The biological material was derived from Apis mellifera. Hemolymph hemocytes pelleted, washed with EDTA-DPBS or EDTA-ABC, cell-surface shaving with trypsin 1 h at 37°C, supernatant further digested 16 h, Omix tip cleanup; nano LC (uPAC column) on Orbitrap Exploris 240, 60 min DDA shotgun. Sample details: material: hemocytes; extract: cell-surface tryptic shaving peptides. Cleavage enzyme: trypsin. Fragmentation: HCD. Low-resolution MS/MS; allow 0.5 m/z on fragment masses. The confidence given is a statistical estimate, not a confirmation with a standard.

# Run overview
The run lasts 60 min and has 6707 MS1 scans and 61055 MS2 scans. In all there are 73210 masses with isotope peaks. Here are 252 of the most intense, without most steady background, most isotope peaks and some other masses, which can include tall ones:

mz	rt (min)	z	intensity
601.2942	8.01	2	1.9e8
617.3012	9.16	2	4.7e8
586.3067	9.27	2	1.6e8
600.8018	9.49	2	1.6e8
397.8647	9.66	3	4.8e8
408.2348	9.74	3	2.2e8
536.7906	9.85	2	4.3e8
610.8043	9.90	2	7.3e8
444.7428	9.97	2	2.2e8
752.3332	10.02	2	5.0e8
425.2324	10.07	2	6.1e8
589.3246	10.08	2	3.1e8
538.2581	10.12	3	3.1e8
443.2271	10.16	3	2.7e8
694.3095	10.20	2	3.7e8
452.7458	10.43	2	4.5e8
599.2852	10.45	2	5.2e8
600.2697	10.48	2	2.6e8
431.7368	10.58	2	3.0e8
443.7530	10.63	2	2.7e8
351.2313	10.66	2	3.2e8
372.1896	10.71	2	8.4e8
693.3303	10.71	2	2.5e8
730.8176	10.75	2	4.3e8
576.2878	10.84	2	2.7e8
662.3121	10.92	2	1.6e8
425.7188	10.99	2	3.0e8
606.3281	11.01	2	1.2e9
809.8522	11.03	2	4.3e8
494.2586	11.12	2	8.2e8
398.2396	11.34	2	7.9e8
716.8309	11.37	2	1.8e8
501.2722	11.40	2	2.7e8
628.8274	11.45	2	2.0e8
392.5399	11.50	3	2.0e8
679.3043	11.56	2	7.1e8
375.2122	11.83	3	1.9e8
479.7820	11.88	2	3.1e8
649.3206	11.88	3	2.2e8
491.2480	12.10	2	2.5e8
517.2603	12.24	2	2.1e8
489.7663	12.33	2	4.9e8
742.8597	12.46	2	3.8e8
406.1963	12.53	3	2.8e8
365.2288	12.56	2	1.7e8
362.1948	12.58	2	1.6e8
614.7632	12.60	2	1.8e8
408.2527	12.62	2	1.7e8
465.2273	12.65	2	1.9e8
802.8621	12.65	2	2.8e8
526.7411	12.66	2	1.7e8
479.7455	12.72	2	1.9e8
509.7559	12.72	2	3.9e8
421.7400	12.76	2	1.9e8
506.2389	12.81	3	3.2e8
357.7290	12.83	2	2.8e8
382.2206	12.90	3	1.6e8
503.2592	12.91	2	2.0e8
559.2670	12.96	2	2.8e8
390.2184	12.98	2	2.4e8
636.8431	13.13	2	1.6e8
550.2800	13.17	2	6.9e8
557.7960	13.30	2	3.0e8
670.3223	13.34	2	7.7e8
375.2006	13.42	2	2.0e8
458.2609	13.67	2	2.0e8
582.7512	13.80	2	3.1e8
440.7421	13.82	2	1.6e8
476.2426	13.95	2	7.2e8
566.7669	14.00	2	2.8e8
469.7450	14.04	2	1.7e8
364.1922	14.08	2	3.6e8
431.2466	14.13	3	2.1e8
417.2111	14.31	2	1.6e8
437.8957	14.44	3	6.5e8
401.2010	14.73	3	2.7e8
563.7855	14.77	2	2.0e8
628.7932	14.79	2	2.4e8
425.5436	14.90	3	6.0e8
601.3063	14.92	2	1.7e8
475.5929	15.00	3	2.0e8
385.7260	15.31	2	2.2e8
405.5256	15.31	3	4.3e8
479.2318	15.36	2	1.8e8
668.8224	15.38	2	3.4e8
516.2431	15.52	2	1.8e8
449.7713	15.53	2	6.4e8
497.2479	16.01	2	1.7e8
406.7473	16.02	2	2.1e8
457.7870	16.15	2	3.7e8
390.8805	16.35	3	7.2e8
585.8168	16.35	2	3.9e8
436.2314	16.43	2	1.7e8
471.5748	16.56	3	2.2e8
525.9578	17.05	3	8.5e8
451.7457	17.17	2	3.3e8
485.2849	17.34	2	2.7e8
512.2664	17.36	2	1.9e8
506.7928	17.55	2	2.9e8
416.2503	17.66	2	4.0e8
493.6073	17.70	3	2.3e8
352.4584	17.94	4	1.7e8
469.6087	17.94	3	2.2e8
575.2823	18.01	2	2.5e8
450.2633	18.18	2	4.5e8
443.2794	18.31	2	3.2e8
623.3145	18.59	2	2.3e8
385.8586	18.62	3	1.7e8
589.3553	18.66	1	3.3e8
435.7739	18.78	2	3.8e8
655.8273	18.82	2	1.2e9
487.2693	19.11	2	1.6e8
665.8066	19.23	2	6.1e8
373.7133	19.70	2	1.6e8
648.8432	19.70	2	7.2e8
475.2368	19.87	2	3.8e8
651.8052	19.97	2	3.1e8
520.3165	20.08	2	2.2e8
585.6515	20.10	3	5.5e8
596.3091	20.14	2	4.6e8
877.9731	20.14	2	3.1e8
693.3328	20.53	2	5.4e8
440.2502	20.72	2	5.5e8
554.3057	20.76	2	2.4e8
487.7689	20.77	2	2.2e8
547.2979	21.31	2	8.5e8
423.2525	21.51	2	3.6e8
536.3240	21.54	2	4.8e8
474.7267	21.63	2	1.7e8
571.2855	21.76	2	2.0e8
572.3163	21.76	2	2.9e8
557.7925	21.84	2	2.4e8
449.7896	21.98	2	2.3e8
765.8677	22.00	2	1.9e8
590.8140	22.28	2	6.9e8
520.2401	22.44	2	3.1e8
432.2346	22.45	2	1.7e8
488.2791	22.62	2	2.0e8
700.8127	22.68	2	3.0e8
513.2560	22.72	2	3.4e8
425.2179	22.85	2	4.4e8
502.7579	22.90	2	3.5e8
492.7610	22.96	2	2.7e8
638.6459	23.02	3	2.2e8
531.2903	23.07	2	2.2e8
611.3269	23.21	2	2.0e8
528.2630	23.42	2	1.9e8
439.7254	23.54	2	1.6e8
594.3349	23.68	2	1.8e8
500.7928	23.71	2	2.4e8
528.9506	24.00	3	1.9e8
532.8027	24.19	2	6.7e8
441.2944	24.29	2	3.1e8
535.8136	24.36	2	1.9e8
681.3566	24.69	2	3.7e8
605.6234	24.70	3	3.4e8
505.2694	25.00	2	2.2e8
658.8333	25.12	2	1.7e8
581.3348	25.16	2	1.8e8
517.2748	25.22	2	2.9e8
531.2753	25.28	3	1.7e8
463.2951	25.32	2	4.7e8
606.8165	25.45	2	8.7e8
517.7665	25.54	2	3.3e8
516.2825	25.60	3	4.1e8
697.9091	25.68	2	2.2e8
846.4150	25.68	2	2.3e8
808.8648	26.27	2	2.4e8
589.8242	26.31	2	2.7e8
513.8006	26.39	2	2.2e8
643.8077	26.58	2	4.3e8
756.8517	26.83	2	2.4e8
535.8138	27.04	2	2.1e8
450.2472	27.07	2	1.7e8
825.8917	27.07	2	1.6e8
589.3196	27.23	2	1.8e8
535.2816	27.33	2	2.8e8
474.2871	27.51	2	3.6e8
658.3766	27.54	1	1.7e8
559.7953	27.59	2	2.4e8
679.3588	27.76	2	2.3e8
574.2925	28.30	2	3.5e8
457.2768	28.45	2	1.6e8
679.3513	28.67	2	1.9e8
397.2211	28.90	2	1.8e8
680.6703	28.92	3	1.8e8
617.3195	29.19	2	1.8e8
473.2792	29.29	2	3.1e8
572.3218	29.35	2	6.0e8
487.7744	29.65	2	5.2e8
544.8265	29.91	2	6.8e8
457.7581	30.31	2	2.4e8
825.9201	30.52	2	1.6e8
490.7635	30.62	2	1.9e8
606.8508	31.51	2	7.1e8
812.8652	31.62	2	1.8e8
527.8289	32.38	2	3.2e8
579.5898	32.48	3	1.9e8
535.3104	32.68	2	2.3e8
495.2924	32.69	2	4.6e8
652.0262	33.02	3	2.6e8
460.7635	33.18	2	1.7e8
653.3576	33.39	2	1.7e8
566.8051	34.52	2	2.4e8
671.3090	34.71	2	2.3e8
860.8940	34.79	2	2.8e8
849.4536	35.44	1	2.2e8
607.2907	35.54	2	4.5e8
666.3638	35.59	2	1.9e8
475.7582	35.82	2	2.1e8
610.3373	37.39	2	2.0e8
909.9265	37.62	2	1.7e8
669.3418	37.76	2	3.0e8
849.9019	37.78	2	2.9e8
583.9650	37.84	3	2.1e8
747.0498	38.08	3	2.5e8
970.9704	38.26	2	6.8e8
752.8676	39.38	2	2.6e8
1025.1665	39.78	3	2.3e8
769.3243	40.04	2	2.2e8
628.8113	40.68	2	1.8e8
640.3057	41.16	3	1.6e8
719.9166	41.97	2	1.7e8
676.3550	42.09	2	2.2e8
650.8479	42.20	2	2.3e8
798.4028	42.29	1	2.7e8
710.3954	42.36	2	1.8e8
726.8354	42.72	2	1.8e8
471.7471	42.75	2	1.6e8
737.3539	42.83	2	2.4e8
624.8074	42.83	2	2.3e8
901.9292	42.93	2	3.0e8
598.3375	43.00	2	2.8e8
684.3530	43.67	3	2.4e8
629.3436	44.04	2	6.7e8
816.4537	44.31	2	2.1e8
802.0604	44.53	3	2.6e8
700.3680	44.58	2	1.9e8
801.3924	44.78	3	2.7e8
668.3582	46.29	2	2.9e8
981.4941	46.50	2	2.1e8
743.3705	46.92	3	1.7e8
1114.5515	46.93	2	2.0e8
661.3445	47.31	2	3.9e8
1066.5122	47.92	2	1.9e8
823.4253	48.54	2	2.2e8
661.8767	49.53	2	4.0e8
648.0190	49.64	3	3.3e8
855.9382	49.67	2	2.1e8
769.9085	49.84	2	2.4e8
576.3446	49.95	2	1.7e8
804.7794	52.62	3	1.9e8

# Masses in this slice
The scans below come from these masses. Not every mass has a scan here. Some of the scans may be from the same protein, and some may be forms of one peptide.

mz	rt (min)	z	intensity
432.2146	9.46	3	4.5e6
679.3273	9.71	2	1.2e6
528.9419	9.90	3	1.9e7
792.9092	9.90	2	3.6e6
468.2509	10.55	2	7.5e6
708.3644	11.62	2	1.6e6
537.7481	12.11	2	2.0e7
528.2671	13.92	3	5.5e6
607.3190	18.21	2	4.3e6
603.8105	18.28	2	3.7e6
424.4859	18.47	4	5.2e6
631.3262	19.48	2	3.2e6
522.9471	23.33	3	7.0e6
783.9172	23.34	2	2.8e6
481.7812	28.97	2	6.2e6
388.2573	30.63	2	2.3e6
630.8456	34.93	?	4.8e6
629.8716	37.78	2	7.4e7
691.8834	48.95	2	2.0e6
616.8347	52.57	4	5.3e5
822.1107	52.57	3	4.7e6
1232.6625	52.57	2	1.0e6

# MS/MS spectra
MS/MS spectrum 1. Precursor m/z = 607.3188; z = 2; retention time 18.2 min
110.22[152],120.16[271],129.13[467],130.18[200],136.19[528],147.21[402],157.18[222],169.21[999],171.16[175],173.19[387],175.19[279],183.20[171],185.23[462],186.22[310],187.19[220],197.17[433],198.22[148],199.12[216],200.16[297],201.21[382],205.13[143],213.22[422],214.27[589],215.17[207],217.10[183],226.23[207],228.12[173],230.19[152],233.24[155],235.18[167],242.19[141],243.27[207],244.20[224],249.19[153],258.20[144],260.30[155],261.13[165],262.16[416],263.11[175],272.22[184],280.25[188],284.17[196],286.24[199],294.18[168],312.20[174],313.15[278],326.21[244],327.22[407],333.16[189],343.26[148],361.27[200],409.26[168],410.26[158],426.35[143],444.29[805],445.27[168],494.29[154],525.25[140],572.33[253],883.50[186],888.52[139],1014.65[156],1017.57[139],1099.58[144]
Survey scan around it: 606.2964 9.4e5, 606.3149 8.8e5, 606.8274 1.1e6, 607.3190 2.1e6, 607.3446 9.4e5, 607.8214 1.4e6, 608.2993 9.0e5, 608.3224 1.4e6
Rank 1: PVESIEDPSIK - 99%
From: Transmembrane protein 199 (411335, A0A7M7LMR5)
Peak labels: y1-H2O 129.13, y1 147.21, a2 169.21, b2 197.17, y2-H2O 242.19, y2-NH3 243.27, y2 260.30, y5^2+ 280.25, b3 326.21, y4-H2O 426.35, y4 444.29, y4 isotope 445.27, y8 888.52, y9 1017.57, y10-NH3 1099.58

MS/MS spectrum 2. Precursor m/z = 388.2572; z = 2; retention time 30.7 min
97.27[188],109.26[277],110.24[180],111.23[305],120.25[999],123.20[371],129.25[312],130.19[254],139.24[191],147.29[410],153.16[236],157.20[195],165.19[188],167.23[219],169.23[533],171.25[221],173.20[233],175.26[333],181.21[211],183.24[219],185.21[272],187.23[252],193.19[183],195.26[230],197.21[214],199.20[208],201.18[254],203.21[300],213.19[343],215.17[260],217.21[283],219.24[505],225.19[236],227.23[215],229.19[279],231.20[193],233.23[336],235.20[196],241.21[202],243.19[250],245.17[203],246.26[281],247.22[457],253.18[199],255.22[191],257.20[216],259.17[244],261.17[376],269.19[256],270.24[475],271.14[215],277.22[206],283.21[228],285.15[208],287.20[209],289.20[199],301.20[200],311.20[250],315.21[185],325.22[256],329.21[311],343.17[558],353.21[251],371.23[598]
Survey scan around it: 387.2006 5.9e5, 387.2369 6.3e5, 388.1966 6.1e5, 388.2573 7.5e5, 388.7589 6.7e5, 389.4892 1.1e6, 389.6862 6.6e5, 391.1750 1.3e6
Rank 1: LGVLFVK - 85%
From: Optic atrophy 3 protein homolog (552659, A0A7M7R939)
Peak labels: immonium F 120.25, y1 147.29, b2-H2O 153.16, b2 171.25, y2 246.26, b3 270.24

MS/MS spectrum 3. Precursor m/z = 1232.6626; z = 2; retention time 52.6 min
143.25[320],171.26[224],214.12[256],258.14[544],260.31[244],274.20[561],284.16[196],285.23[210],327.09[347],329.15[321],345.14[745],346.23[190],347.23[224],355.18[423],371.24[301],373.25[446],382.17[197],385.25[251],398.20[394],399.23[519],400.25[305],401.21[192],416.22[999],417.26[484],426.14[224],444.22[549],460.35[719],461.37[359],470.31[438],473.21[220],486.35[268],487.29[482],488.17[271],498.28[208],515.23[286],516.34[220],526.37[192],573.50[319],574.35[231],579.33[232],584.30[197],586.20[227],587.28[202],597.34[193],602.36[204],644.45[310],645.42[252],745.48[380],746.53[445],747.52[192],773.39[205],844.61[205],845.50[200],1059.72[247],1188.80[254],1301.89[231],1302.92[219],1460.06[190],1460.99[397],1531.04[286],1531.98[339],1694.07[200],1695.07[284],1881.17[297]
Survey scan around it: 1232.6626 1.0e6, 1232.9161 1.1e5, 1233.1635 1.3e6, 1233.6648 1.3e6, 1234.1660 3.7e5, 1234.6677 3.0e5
Rank 1: AVSDAAAGEYASAIETLVTAISLIK - 95% or AVSDAAAGEYASAIETLVTAILSIK - 5%
Two adjacent residues could be the other way round.
From: Cleavage and polyadenylation specificity factor subunit 6 (LOC551973, A0A7M7IIC5)
Peak labels for the leading candidate: a2 143.25, b2 171.26, b3 258.14, y2 260.31, a4 345.14, b4-H2O 355.18, y3 373.25, a5 416.22, b5-H2O 426.14, b5 444.22, y4 460.35, a6 487.29, b6 515.23, y5 573.50, b7 586.20, y6 644.45, y7 745.48, y8 844.61

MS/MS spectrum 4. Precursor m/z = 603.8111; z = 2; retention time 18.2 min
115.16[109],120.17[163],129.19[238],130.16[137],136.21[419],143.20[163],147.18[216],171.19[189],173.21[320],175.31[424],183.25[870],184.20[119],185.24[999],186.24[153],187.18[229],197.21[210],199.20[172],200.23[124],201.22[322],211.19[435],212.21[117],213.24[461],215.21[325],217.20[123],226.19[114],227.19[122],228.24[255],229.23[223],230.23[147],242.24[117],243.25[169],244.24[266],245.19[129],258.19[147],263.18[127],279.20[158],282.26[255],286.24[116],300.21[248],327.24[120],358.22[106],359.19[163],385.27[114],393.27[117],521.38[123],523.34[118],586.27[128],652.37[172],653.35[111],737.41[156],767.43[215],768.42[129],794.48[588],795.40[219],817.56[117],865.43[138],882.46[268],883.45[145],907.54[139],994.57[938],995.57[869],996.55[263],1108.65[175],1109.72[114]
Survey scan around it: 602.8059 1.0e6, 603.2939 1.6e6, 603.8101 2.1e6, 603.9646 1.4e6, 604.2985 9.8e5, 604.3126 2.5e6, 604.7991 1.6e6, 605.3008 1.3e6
Rank 1: VISLGSEQSMR - 99%
From: Cleavage and polyadenylation specificity factor subunit 6 (LOC551973, A0A7M7IIC5)
Peak labels: y1 175.31, a2 185.24, b2 213.24, b3-H2O 282.26, b3 300.21, a4 385.27, y3 393.27, y4 521.38, y6 737.41, y7 794.48, y7 isotope 795.40, y8 907.54, y9 994.57

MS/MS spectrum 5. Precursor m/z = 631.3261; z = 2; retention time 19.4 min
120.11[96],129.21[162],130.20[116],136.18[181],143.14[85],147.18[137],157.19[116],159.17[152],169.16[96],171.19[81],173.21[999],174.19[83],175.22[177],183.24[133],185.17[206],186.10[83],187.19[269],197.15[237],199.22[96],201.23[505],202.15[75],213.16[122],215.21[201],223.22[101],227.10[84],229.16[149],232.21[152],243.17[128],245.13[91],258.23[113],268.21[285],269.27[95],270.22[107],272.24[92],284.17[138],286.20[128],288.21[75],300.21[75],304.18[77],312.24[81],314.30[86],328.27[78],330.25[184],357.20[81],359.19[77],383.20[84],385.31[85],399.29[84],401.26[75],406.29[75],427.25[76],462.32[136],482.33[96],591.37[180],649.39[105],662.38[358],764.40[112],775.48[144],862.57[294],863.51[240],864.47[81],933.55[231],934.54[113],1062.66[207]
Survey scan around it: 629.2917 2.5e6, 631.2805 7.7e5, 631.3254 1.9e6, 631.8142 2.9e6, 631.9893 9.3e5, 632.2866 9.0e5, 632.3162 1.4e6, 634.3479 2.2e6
Rank 1: LTALVDNEMQK - 99%
From: proline--tRNA ligase (726436, A0A7M7GN74)
Peak labels: y1-H2O 129.21, y1 147.18, a2 187.19, b2-H2O 197.15, b2 215.21, a3 or y2-NH3 258.23, b3-H2O 268.21, b3 286.20, b4 399.29, y3 406.29, y5 649.39, y6 764.40

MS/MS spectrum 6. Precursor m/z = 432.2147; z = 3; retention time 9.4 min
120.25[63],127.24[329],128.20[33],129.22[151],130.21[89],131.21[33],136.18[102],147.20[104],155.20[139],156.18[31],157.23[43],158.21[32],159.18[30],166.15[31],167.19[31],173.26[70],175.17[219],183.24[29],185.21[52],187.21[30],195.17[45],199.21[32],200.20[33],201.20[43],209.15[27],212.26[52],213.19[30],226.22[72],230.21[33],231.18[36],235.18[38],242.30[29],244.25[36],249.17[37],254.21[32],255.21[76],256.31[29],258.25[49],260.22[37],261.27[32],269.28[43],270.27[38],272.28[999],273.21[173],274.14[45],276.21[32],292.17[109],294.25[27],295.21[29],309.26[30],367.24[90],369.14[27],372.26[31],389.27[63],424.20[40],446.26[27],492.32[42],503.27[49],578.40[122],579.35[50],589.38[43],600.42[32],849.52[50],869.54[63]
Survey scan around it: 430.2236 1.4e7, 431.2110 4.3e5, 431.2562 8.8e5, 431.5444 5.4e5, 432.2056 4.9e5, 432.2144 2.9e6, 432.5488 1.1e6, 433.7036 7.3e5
Rank 1: GPPGHPGGPPGDPR - 90%
From: Cleavage and polyadenylation specificity factor subunit 6 (LOC551973, A0A7M7IIC5)
Peak labels: a2 127.24, b2 155.20, y1 175.17, y2 272.28, b4 309.26, b5 446.26, b7 600.42, y9 849.52

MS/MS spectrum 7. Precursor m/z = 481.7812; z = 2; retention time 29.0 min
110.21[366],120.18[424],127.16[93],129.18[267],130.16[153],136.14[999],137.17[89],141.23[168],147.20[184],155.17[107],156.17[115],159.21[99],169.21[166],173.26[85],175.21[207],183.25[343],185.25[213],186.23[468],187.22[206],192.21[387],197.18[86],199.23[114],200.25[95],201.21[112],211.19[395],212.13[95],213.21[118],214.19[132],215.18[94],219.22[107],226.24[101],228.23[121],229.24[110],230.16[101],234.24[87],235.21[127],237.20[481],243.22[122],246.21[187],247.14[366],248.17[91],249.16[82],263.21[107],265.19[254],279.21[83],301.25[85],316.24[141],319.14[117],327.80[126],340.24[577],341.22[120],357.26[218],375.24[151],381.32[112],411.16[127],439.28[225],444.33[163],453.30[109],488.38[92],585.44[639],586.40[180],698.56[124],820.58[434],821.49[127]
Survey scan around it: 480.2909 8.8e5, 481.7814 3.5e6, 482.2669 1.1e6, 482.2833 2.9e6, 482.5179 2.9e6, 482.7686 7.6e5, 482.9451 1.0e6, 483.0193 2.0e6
Rank 1: YTIPLEVK - 98%
From: proline--tRNA ligase (726436, A0A7M7GN74)
Peak labels: y1-H2O 129.18, y1 147.20, y2-H2O 228.23, a2 237.20, y2 246.21, b2-H2O 247.14, b2 265.19, y3-H2O 357.26, y3 375.24, y4 488.38, y5 585.44, y5 isotope 586.40, y6 698.56

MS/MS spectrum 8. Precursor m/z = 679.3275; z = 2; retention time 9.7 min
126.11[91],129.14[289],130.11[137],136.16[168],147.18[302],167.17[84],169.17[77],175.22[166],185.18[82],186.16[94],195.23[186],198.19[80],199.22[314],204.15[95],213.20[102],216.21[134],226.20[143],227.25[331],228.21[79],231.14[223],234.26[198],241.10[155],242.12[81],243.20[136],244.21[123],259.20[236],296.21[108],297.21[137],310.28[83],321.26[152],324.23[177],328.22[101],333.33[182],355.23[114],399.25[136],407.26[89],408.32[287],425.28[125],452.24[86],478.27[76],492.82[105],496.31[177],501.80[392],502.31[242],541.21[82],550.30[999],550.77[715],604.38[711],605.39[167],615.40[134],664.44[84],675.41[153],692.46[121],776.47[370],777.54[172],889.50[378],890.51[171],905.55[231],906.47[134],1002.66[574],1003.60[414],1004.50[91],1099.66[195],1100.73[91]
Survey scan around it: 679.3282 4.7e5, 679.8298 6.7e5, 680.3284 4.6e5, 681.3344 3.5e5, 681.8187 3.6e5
Rank 1: EEPPETAPVSSSK - 99%
From: Cleavage and polyadenylation specificity factor subunit 6 (LOC551973, A0A7M7IIC5)
Peak labels: y1-H2O 129.14, y1 147.18, y2-H2O 216.21, a2 231.14, y2 234.26, b2-H2O 241.10, b2 259.20, y3 321.26, a3 328.22, y4 408.32, a4 425.28, y10^2+ 501.80, y11^2+ 550.30, y6 604.38, y6 isotope 605.39, y7 675.41, y8 776.47, y8 isotope 777.54, y9 905.55, y9 isotope 906.47, y10 1002.66, y10 isotope 1003.60, y11 1099.66, y11 isotope 1100.73

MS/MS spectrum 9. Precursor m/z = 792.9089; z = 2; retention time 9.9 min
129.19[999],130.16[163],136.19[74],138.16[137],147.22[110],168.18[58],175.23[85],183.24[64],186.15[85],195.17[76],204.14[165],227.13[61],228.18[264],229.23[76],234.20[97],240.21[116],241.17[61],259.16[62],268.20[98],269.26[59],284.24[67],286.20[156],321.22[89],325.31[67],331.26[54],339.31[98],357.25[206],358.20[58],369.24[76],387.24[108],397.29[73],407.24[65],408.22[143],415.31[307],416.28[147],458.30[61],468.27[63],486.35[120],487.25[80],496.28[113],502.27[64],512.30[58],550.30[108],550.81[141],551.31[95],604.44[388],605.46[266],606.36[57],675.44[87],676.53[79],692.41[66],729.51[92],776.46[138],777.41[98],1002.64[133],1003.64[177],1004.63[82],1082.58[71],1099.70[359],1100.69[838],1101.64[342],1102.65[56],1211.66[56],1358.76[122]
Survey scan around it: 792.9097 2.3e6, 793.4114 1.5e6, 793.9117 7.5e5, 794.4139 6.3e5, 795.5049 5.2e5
Against scan 8, this peptide measures about 227.16 Da heavier. The peaks in common include that scan's y3, y4, y6, y7, y8, y10, y11 and y11^2+. Moved by the same mass: scan 8's b2 to 486.35 (b4 here).
Rank 1: VKEEPPETAPVSSSK - 99%
From: Cleavage and polyadenylation specificity factor subunit 6 (LOC551973, A0A7M7IIC5)
Peak labels: y1-H2O 129.19, y1 147.22, b2 228.18, y2 234.20, y3 321.22, b3-H2O 339.31, b3 357.25, b3 isotope 358.20, y4 408.22, a4 458.30, b4-H2O 468.27, b4 486.35, y11^2+ 550.30, y6 604.44, y7 675.44, y8 776.46, y10 1002.64, y11-NH3 1082.58, y11 1099.70, y12-NH3 1211.66

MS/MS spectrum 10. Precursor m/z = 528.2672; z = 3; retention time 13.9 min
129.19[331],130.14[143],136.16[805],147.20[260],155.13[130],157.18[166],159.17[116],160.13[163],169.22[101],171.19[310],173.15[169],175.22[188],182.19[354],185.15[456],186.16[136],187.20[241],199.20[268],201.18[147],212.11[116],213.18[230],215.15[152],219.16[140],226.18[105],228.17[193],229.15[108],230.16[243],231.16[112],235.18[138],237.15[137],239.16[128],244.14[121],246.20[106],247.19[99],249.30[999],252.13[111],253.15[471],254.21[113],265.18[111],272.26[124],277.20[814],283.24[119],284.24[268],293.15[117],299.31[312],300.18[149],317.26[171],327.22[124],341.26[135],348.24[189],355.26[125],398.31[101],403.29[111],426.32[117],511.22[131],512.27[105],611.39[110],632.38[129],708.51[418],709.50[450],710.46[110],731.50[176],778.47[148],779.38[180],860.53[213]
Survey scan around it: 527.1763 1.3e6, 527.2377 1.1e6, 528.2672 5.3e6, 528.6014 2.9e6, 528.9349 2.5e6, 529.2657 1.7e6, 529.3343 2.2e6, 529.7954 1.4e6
Rank 1: QFHGGPPGPPGQGPPR - 99%
From: Cleavage and polyadenylation specificity factor subunit 6 (LOC551973, A0A7M7IIC5)
Peak labels: y1 175.22, y3^2+ 185.15, y2 272.26, y8^2+ 403.29, y4 426.32, y6 611.39, y7 708.51, b8 778.47

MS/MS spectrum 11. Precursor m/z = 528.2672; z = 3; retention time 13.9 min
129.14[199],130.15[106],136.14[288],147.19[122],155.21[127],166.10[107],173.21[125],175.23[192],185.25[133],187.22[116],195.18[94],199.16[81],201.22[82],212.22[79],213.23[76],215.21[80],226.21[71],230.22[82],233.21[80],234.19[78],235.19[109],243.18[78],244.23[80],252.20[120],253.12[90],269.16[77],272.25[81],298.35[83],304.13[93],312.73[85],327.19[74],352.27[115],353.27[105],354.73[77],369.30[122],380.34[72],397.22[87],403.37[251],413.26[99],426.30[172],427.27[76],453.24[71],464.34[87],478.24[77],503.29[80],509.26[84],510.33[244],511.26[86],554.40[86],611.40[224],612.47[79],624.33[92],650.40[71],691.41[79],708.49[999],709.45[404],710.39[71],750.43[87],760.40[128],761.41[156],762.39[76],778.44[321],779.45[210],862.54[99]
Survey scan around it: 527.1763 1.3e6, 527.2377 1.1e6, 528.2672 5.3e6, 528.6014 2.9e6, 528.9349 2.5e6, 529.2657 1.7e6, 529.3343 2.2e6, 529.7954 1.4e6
Same precursor as scan 10 and at about the same time. Recurring here: scan 10's b8, y1, y2, y3^2+, y4, y6, y7 and y8^2+.
Rank 1: QFHGGPPGPPGQGPPR - 99%
From: Cleavage and polyadenylation specificity factor subunit 6 (LOC551973, A0A7M7IIC5)
Peak labels: y1 175.23, y3^2+ 185.25, y2 272.25, b6^2+ 312.73, y7^2+ 354.73, y3 369.30, y8^2+ 403.37, b3 413.26, y4 426.30, b4-NH3 453.24, b5-H2O 509.26, y5 554.40, y6 611.40, y6 isotope 612.47, b6 624.33, y7-NH3 691.41, y7 708.49, y7 isotope 709.45, b8-H2O 760.40, b8 778.44, b8 isotope 779.45, y9 862.54

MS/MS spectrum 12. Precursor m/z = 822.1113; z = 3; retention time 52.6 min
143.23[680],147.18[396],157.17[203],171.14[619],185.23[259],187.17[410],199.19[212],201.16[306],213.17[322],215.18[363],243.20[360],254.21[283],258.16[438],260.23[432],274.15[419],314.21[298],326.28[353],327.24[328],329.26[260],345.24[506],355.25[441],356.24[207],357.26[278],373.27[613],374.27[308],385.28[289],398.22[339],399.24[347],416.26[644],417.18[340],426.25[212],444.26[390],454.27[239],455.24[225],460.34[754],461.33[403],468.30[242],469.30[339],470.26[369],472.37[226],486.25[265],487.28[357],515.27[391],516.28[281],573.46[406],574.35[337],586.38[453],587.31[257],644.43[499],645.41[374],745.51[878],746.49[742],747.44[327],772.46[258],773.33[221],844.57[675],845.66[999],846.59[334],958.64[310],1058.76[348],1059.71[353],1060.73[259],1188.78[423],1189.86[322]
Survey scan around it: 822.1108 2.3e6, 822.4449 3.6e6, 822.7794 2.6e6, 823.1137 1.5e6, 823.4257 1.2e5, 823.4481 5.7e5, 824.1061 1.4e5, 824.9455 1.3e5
The same neutral mass as scan 3, at another charge and at about the same time. The peaks in common include that scan's b7, y2, y3, y4, y5, y6, y7 and y8.
Rank 1: AVSDAAAGEYASAIETLVTAISLIK - 99%
From: Cleavage and polyadenylation specificity factor subunit 6 (LOC551973, A0A7M7IIC5)
Peak labels: a2 143.23, y1 147.18, b2 171.14, b3 258.16, y2 260.23, y3 373.27, b5-H2O 426.25, b5 444.26, y4 460.34, b10^2+ 468.30, b6 515.27, y5 573.46, b7 586.38, y6 644.43, y7 745.51, b9 772.46, y8 844.57, y10 1058.76

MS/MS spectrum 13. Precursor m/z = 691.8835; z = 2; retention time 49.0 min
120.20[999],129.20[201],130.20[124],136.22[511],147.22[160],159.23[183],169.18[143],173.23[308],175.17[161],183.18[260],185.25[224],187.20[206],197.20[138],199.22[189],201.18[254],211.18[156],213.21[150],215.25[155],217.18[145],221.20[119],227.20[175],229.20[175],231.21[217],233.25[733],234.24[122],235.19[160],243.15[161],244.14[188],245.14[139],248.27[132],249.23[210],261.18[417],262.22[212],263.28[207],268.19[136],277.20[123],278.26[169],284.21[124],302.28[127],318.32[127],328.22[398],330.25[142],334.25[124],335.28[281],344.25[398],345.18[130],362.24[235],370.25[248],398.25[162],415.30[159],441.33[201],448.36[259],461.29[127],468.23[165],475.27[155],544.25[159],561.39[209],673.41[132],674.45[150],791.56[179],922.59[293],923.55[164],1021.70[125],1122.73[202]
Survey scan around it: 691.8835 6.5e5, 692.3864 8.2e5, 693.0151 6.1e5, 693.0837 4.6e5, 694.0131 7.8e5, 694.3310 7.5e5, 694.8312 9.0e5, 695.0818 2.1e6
Rank 1: IFTVMTELLSTK - 99%
From: proline--tRNA ligase (726436, A0A7M7GN74)
Peak labels: immonium F 120.20, y1-H2O 129.20, y1 147.22, y2-NH3 231.21, a2 233.25, b2-H2O 243.15, y2 248.27, b2 261.18, a3 334.25, y3 335.28, b3-H2O 344.25, b3 362.24, y4 448.36, b4 461.29, y5 561.39, y6-NH3 673.41, y7 791.56, y8 922.59, y8 isotope 923.55, y9 1021.70, y10 1122.73

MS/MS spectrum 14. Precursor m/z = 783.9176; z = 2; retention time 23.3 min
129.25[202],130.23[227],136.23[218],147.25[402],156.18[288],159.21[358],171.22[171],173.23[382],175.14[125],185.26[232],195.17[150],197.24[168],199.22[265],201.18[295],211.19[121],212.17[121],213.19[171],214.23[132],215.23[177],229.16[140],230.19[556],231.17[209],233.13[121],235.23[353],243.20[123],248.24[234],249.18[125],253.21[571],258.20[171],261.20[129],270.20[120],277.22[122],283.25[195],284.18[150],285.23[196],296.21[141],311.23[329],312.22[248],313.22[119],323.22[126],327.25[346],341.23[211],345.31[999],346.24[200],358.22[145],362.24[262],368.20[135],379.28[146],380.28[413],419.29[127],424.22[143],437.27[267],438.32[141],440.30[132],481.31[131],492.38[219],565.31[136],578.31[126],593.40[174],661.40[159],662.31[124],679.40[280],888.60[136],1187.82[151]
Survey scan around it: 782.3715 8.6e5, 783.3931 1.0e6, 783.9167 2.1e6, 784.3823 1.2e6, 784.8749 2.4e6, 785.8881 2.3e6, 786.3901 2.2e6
Rank 1: ELHGQNPVVTFPTK - 99%
From: Cleavage and polyadenylation specificity factor subunit 6 (LOC551973, A0A7M7IIC5)
Peak labels: y1-H2O 129.25, y1 147.25, a2 215.23, y2-H2O 230.19, b2 243.20, y2 248.24, y3-H2O 327.25, y3 345.31, b3-H2O 362.24, b3 380.28, b4-H2O 419.29, b4 437.27, y4 492.38, b5 565.31, y5 593.40, b6-H2O 661.40, b6 679.40, y8 888.60, y11 1187.82

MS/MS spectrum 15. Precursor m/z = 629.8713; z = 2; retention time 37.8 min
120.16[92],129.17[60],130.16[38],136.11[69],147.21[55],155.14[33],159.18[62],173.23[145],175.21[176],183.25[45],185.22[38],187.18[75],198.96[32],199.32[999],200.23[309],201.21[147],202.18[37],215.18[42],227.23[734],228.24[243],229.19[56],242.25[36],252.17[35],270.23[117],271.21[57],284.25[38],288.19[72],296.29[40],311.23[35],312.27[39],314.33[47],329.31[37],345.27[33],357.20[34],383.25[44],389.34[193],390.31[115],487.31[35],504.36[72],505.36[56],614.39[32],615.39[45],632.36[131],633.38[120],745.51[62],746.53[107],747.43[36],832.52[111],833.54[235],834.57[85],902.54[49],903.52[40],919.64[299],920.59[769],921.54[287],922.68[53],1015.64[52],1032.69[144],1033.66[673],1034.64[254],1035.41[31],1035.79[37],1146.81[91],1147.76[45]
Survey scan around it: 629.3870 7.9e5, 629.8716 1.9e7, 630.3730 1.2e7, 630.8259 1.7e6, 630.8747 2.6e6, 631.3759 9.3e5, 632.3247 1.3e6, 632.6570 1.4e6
Rank 1: ILISSLQDTLR - 99%
From: Cleavage and polyadenylation specificity factor subunit 6 (LOC551973, A0A7M7IIC5)
Peak labels: y1 175.21, a2 199.32, b2 227.23, y2-H2O 270.23, y2 288.19, a3 312.27, y3 389.34, y4-NH3 487.31, y4 504.36, y5-H2O 614.39, y5-NH3 615.39, y5 632.36, y6 745.51, y7 832.52, y8-NH3 902.54, y8 919.64, y9-NH3 1015.64, y9 1032.69

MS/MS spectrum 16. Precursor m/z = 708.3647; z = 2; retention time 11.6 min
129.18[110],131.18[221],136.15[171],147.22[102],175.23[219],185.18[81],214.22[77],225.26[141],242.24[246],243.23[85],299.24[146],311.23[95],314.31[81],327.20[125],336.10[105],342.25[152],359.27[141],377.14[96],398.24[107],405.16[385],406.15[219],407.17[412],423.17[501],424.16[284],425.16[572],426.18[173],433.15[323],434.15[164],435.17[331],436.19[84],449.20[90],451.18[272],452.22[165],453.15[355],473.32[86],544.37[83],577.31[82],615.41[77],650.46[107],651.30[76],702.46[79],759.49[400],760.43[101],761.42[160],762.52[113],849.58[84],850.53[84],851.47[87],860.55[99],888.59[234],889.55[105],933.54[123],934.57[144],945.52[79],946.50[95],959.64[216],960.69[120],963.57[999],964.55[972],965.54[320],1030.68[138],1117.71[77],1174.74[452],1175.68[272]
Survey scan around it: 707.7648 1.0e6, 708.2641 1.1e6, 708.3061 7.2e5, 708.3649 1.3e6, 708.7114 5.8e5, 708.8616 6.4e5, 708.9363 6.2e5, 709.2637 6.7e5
Rank 1: LQGSAAEGSAAGQLR - 99%
From: PAX-interacting protein 1 (LOC411600, A0A7M7LN36)
Peak labels: y1 175.23, a2 214.22, b2-NH3 225.26, b2 242.24, b3 299.24, y4 473.32, y5 544.37, y6 615.41, y7 702.46, y8 759.49, y8 isotope 760.43, y9 888.59, y9 isotope 889.55, y10 959.64, y10 isotope 960.69, y11 1030.68, y12 1117.71, y13 1174.74, y13 isotope 1175.68

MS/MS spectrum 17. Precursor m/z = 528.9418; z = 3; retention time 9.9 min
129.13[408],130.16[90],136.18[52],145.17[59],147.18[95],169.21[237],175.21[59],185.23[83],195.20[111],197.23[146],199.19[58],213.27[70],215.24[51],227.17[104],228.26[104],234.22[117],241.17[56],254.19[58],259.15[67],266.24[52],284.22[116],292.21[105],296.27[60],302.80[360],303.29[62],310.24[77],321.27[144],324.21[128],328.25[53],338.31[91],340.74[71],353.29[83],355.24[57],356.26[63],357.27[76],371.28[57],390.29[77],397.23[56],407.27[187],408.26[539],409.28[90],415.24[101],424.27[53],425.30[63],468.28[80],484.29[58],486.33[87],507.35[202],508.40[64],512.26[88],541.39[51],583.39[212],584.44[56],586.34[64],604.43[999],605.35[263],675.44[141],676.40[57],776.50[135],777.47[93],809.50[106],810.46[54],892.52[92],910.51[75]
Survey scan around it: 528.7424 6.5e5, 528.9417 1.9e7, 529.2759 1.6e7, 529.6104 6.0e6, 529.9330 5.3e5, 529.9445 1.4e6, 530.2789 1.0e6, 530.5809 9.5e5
The same neutral mass as scan 9, at another charge and at about the same time. Shared peaks include scan 9's b4, y1, y2, y3, y4, y6, y7 and y8.
Rank 1: VKEEPPETAPVSSSK - 99%
From: Cleavage and polyadenylation specificity factor subunit 6 (LOC551973, A0A7M7IIC5)
Peak labels: y1-H2O 129.13, y1 147.18, y2 234.22, y5^2+ 254.19, b5^2+ 292.21, y6^2+ 302.80, y3 321.27, y7^2+ 338.31, b6^2+ 340.74, b3 357.27, y4-H2O 390.29, y4 408.26, y4 isotope 409.28, b4-H2O 468.28, b4 486.33, y5 507.35, y5 isotope 508.40, y11-H2O^2+ 541.39, b5 583.39, b5 isotope 584.44, y6-H2O 586.34, y6 604.43, y6 isotope 605.35, y7 675.44, y8 776.50, b7 809.50, b7 isotope 810.46, b8-H2O 892.52, b8 910.51

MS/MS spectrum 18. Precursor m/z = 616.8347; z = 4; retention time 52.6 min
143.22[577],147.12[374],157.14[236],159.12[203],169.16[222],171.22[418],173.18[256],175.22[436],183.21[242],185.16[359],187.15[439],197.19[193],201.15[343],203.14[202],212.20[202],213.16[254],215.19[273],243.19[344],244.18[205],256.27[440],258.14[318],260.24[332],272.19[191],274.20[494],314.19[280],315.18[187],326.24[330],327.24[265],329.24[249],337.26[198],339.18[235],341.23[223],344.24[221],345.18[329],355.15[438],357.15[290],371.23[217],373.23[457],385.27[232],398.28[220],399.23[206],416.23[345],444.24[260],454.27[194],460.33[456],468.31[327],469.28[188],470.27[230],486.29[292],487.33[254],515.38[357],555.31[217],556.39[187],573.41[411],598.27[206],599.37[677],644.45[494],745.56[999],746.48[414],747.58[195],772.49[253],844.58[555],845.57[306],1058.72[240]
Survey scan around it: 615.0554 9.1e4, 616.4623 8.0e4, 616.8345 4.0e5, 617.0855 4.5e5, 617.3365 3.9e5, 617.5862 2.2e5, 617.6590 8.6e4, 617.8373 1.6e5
The same neutral mass as scan 3, in a different charge state and at about the same time. The peaks in common include that scan's b5, b6, y2, y4, y5, y6, y7 and y8.
Rank 1: AVSDAAAGEYASAIETLVTAISLIK - 99%
From: Cleavage and polyadenylation specificity factor subunit 6 (LOC551973, A0A7M7IIC5)
Peak labels: a2 143.22, y1 147.12, b2 171.22, y3^2+ or b4^2+ 187.15, b3 258.14, y2 260.24, b4-H2O 355.15, b4 or y3 373.23, b5 444.24, y4 460.33, b6 515.38, y5 573.41, y6 644.45, y7 745.56, y7 isotope 746.48, b9 772.49, y8 844.58, y8 isotope 845.57, y10 1058.72

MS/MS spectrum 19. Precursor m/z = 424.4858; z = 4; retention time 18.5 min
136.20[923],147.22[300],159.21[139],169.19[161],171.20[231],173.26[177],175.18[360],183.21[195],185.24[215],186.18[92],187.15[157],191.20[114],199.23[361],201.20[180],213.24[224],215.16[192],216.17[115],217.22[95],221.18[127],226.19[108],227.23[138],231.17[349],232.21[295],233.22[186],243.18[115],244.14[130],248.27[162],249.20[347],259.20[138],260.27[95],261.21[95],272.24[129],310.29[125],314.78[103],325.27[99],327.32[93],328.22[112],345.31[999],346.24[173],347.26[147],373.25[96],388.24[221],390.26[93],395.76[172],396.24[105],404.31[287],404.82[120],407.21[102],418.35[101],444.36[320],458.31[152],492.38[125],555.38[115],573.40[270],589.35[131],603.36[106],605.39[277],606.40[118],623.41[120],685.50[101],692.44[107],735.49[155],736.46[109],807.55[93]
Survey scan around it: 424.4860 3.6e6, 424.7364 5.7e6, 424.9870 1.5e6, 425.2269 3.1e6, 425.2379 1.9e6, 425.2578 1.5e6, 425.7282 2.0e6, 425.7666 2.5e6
Relative to scan 14, this peptide measures about 128.09 Da heavier. Recurring here: scan 14's y1, y2, y3 and y4. Shifted by that mass: scan 14's b6 to 807.55 (b7 here).
Rank 1: KELHGQNPVVTFPTK - 99%
From: Cleavage and polyadenylation specificity factor subunit 6 (LOC551973, A0A7M7IIC5)
Peak labels: y1 147.22, y2-NH3 231.17, y2 248.27, y3-H2O 327.32, y3 345.31, b7^2+ 404.31, y4 492.38, y6 692.44, b7 807.55

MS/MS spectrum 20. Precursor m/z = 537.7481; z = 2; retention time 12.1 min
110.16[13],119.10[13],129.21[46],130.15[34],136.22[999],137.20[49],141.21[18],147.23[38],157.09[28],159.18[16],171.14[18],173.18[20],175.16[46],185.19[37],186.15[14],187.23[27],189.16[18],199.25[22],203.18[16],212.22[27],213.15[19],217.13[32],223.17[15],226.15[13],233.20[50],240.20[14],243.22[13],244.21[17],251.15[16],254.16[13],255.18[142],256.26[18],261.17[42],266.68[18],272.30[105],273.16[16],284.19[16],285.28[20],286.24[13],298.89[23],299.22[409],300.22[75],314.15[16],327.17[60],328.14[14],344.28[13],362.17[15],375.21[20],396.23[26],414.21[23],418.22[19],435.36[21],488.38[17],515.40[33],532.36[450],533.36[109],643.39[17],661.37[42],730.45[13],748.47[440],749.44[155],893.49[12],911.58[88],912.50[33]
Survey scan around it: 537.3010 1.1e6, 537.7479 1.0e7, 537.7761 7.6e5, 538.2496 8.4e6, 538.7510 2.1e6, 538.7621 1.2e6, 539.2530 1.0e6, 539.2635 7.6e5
Rank 1: YYSEPYPR - 99%
From: Cleavage and polyadenylation specificity factor subunit 6 (LOC551973, A0A7M7IIC5)
Peak labels: y1-H2O 157.09, y1 175.16, y2-NH3 255.18, y2 272.30, a2 299.22, b2 327.17, b3-H2O 396.23, b3 414.21, y3 435.36, y4 532.36, y4 isotope 533.36, y5 661.37, y6 748.47, y6 isotope 749.44, y7 911.58, y7 isotope 912.50

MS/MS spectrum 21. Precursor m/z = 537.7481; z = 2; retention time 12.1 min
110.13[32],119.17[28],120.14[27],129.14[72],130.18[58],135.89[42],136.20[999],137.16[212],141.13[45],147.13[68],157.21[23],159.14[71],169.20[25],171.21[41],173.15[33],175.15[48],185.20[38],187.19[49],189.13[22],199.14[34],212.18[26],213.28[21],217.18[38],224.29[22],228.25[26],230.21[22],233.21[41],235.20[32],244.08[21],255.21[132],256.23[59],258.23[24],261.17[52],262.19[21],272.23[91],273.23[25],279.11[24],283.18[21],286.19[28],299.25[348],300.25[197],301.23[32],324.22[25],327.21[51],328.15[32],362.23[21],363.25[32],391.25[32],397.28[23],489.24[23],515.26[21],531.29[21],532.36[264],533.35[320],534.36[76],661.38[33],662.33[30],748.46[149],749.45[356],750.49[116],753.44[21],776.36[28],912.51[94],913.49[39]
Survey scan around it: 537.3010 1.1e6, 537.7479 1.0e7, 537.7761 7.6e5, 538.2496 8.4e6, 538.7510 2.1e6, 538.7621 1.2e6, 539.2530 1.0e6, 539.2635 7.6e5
Same precursor as scan 20 and at about the same time. Recurring here: scan 20's b2, y1, y2, y4, y5 and y6.
Rank 1: YYSEPYPR - 95%
From: Cleavage and polyadenylation specificity factor subunit 6 (LOC551973, A0A7M7IIC5)
Peak labels: y1-H2O 157.21, y1 175.15, y2-NH3 255.21, y2 272.23, a2 299.25, b2 327.21, y4 532.36, y5 661.38, y6 748.46

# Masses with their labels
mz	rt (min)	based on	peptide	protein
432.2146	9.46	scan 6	GPPGHPGGPPGDPR	Cleavage and polyadenylation specificity factor subunit 6 (A0A7M7IIC5)
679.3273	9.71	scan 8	EEPPETAPVSSSK	Cleavage and polyadenylation specificity factor subunit 6 (A0A7M7IIC5)
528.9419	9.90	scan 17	VKEEPPETAPVSSSK	Cleavage and polyadenylation specificity factor subunit 6 (A0A7M7IIC5)
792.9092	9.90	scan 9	VKEEPPETAPVSSSK	Cleavage and polyadenylation specificity factor subunit 6 (A0A7M7IIC5)
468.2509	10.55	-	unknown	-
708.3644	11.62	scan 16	LQGSAAEGSAAGQLR	PAX-interacting protein 1 (A0A7M7LN36)
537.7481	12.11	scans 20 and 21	YYSEPYPR	Cleavage and polyadenylation specificity factor subunit 6 (A0A7M7IIC5)
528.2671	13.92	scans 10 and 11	QFHGGPPGPPGQGPPR	Cleavage and polyadenylation specificity factor subunit 6 (A0A7M7IIC5)
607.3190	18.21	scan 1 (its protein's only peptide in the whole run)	PVESIEDPSIK	Transmembrane protein 199 (A0A7M7LMR5) (rests on one peptide)
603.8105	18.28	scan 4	VISLGSEQSMR	Cleavage and polyadenylation specificity factor subunit 6 (A0A7M7IIC5)
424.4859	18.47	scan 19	KELHGQNPVVTFPTK	Cleavage and polyadenylation specificity factor subunit 6 (A0A7M7IIC5)
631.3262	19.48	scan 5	LTALVDNEMQK	proline--tRNA ligase (A0A7M7GN74)
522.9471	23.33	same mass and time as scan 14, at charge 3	ELHGQNPVVTFPTK	Cleavage and polyadenylation specificity factor subunit 6 (A0A7M7IIC5)
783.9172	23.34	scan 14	ELHGQNPVVTFPTK	Cleavage and polyadenylation specificity factor subunit 6 (A0A7M7IIC5)
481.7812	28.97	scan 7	YTIPLEVK	proline--tRNA ligase (A0A7M7GN74)
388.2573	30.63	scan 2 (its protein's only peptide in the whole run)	LGVLFVK	Optic atrophy 3 protein homolog (A0A7M7R939) (rests on one peptide)
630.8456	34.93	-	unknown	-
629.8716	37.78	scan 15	ILISSLQDTLR	Cleavage and polyadenylation specificity factor subunit 6 (A0A7M7IIC5)
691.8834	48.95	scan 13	IFTVMTELLSTK	proline--tRNA ligase (A0A7M7GN74)
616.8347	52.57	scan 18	AVSDAAAGEYASAIETLVTAISLIK	Cleavage and polyadenylation specificity factor subunit 6 (A0A7M7IIC5)
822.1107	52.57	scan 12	AVSDAAAGEYASAIETLVTAISLIK	Cleavage and polyadenylation specificity factor subunit 6 (A0A7M7IIC5)
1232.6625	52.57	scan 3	AVSDAAAGEYASAIETLVTAISLIK	Cleavage and polyadenylation specificity factor subunit 6 (A0A7M7IIC5)

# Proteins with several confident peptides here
- Scans 3, 4, 6, 8, 9, 10, 11, 12, 14, 15, 17, 18, 19, 20 and 21: 10 peptides of Cleavage and polyadenylation specificity factor subunit 6 (LOC551973, A0A7M7IIC5). These scans cover residues 132-142, 151-165, 358-387, 576-600, 612-622, 690-697 and 733-747 of its 805 residues.
- Scans 5, 7 and 13: 3 peptides of proline--tRNA ligase (726436, A0A7M7GN74). These scans cover residues 66-76, 279-286 and 308-319 of its 433 residues.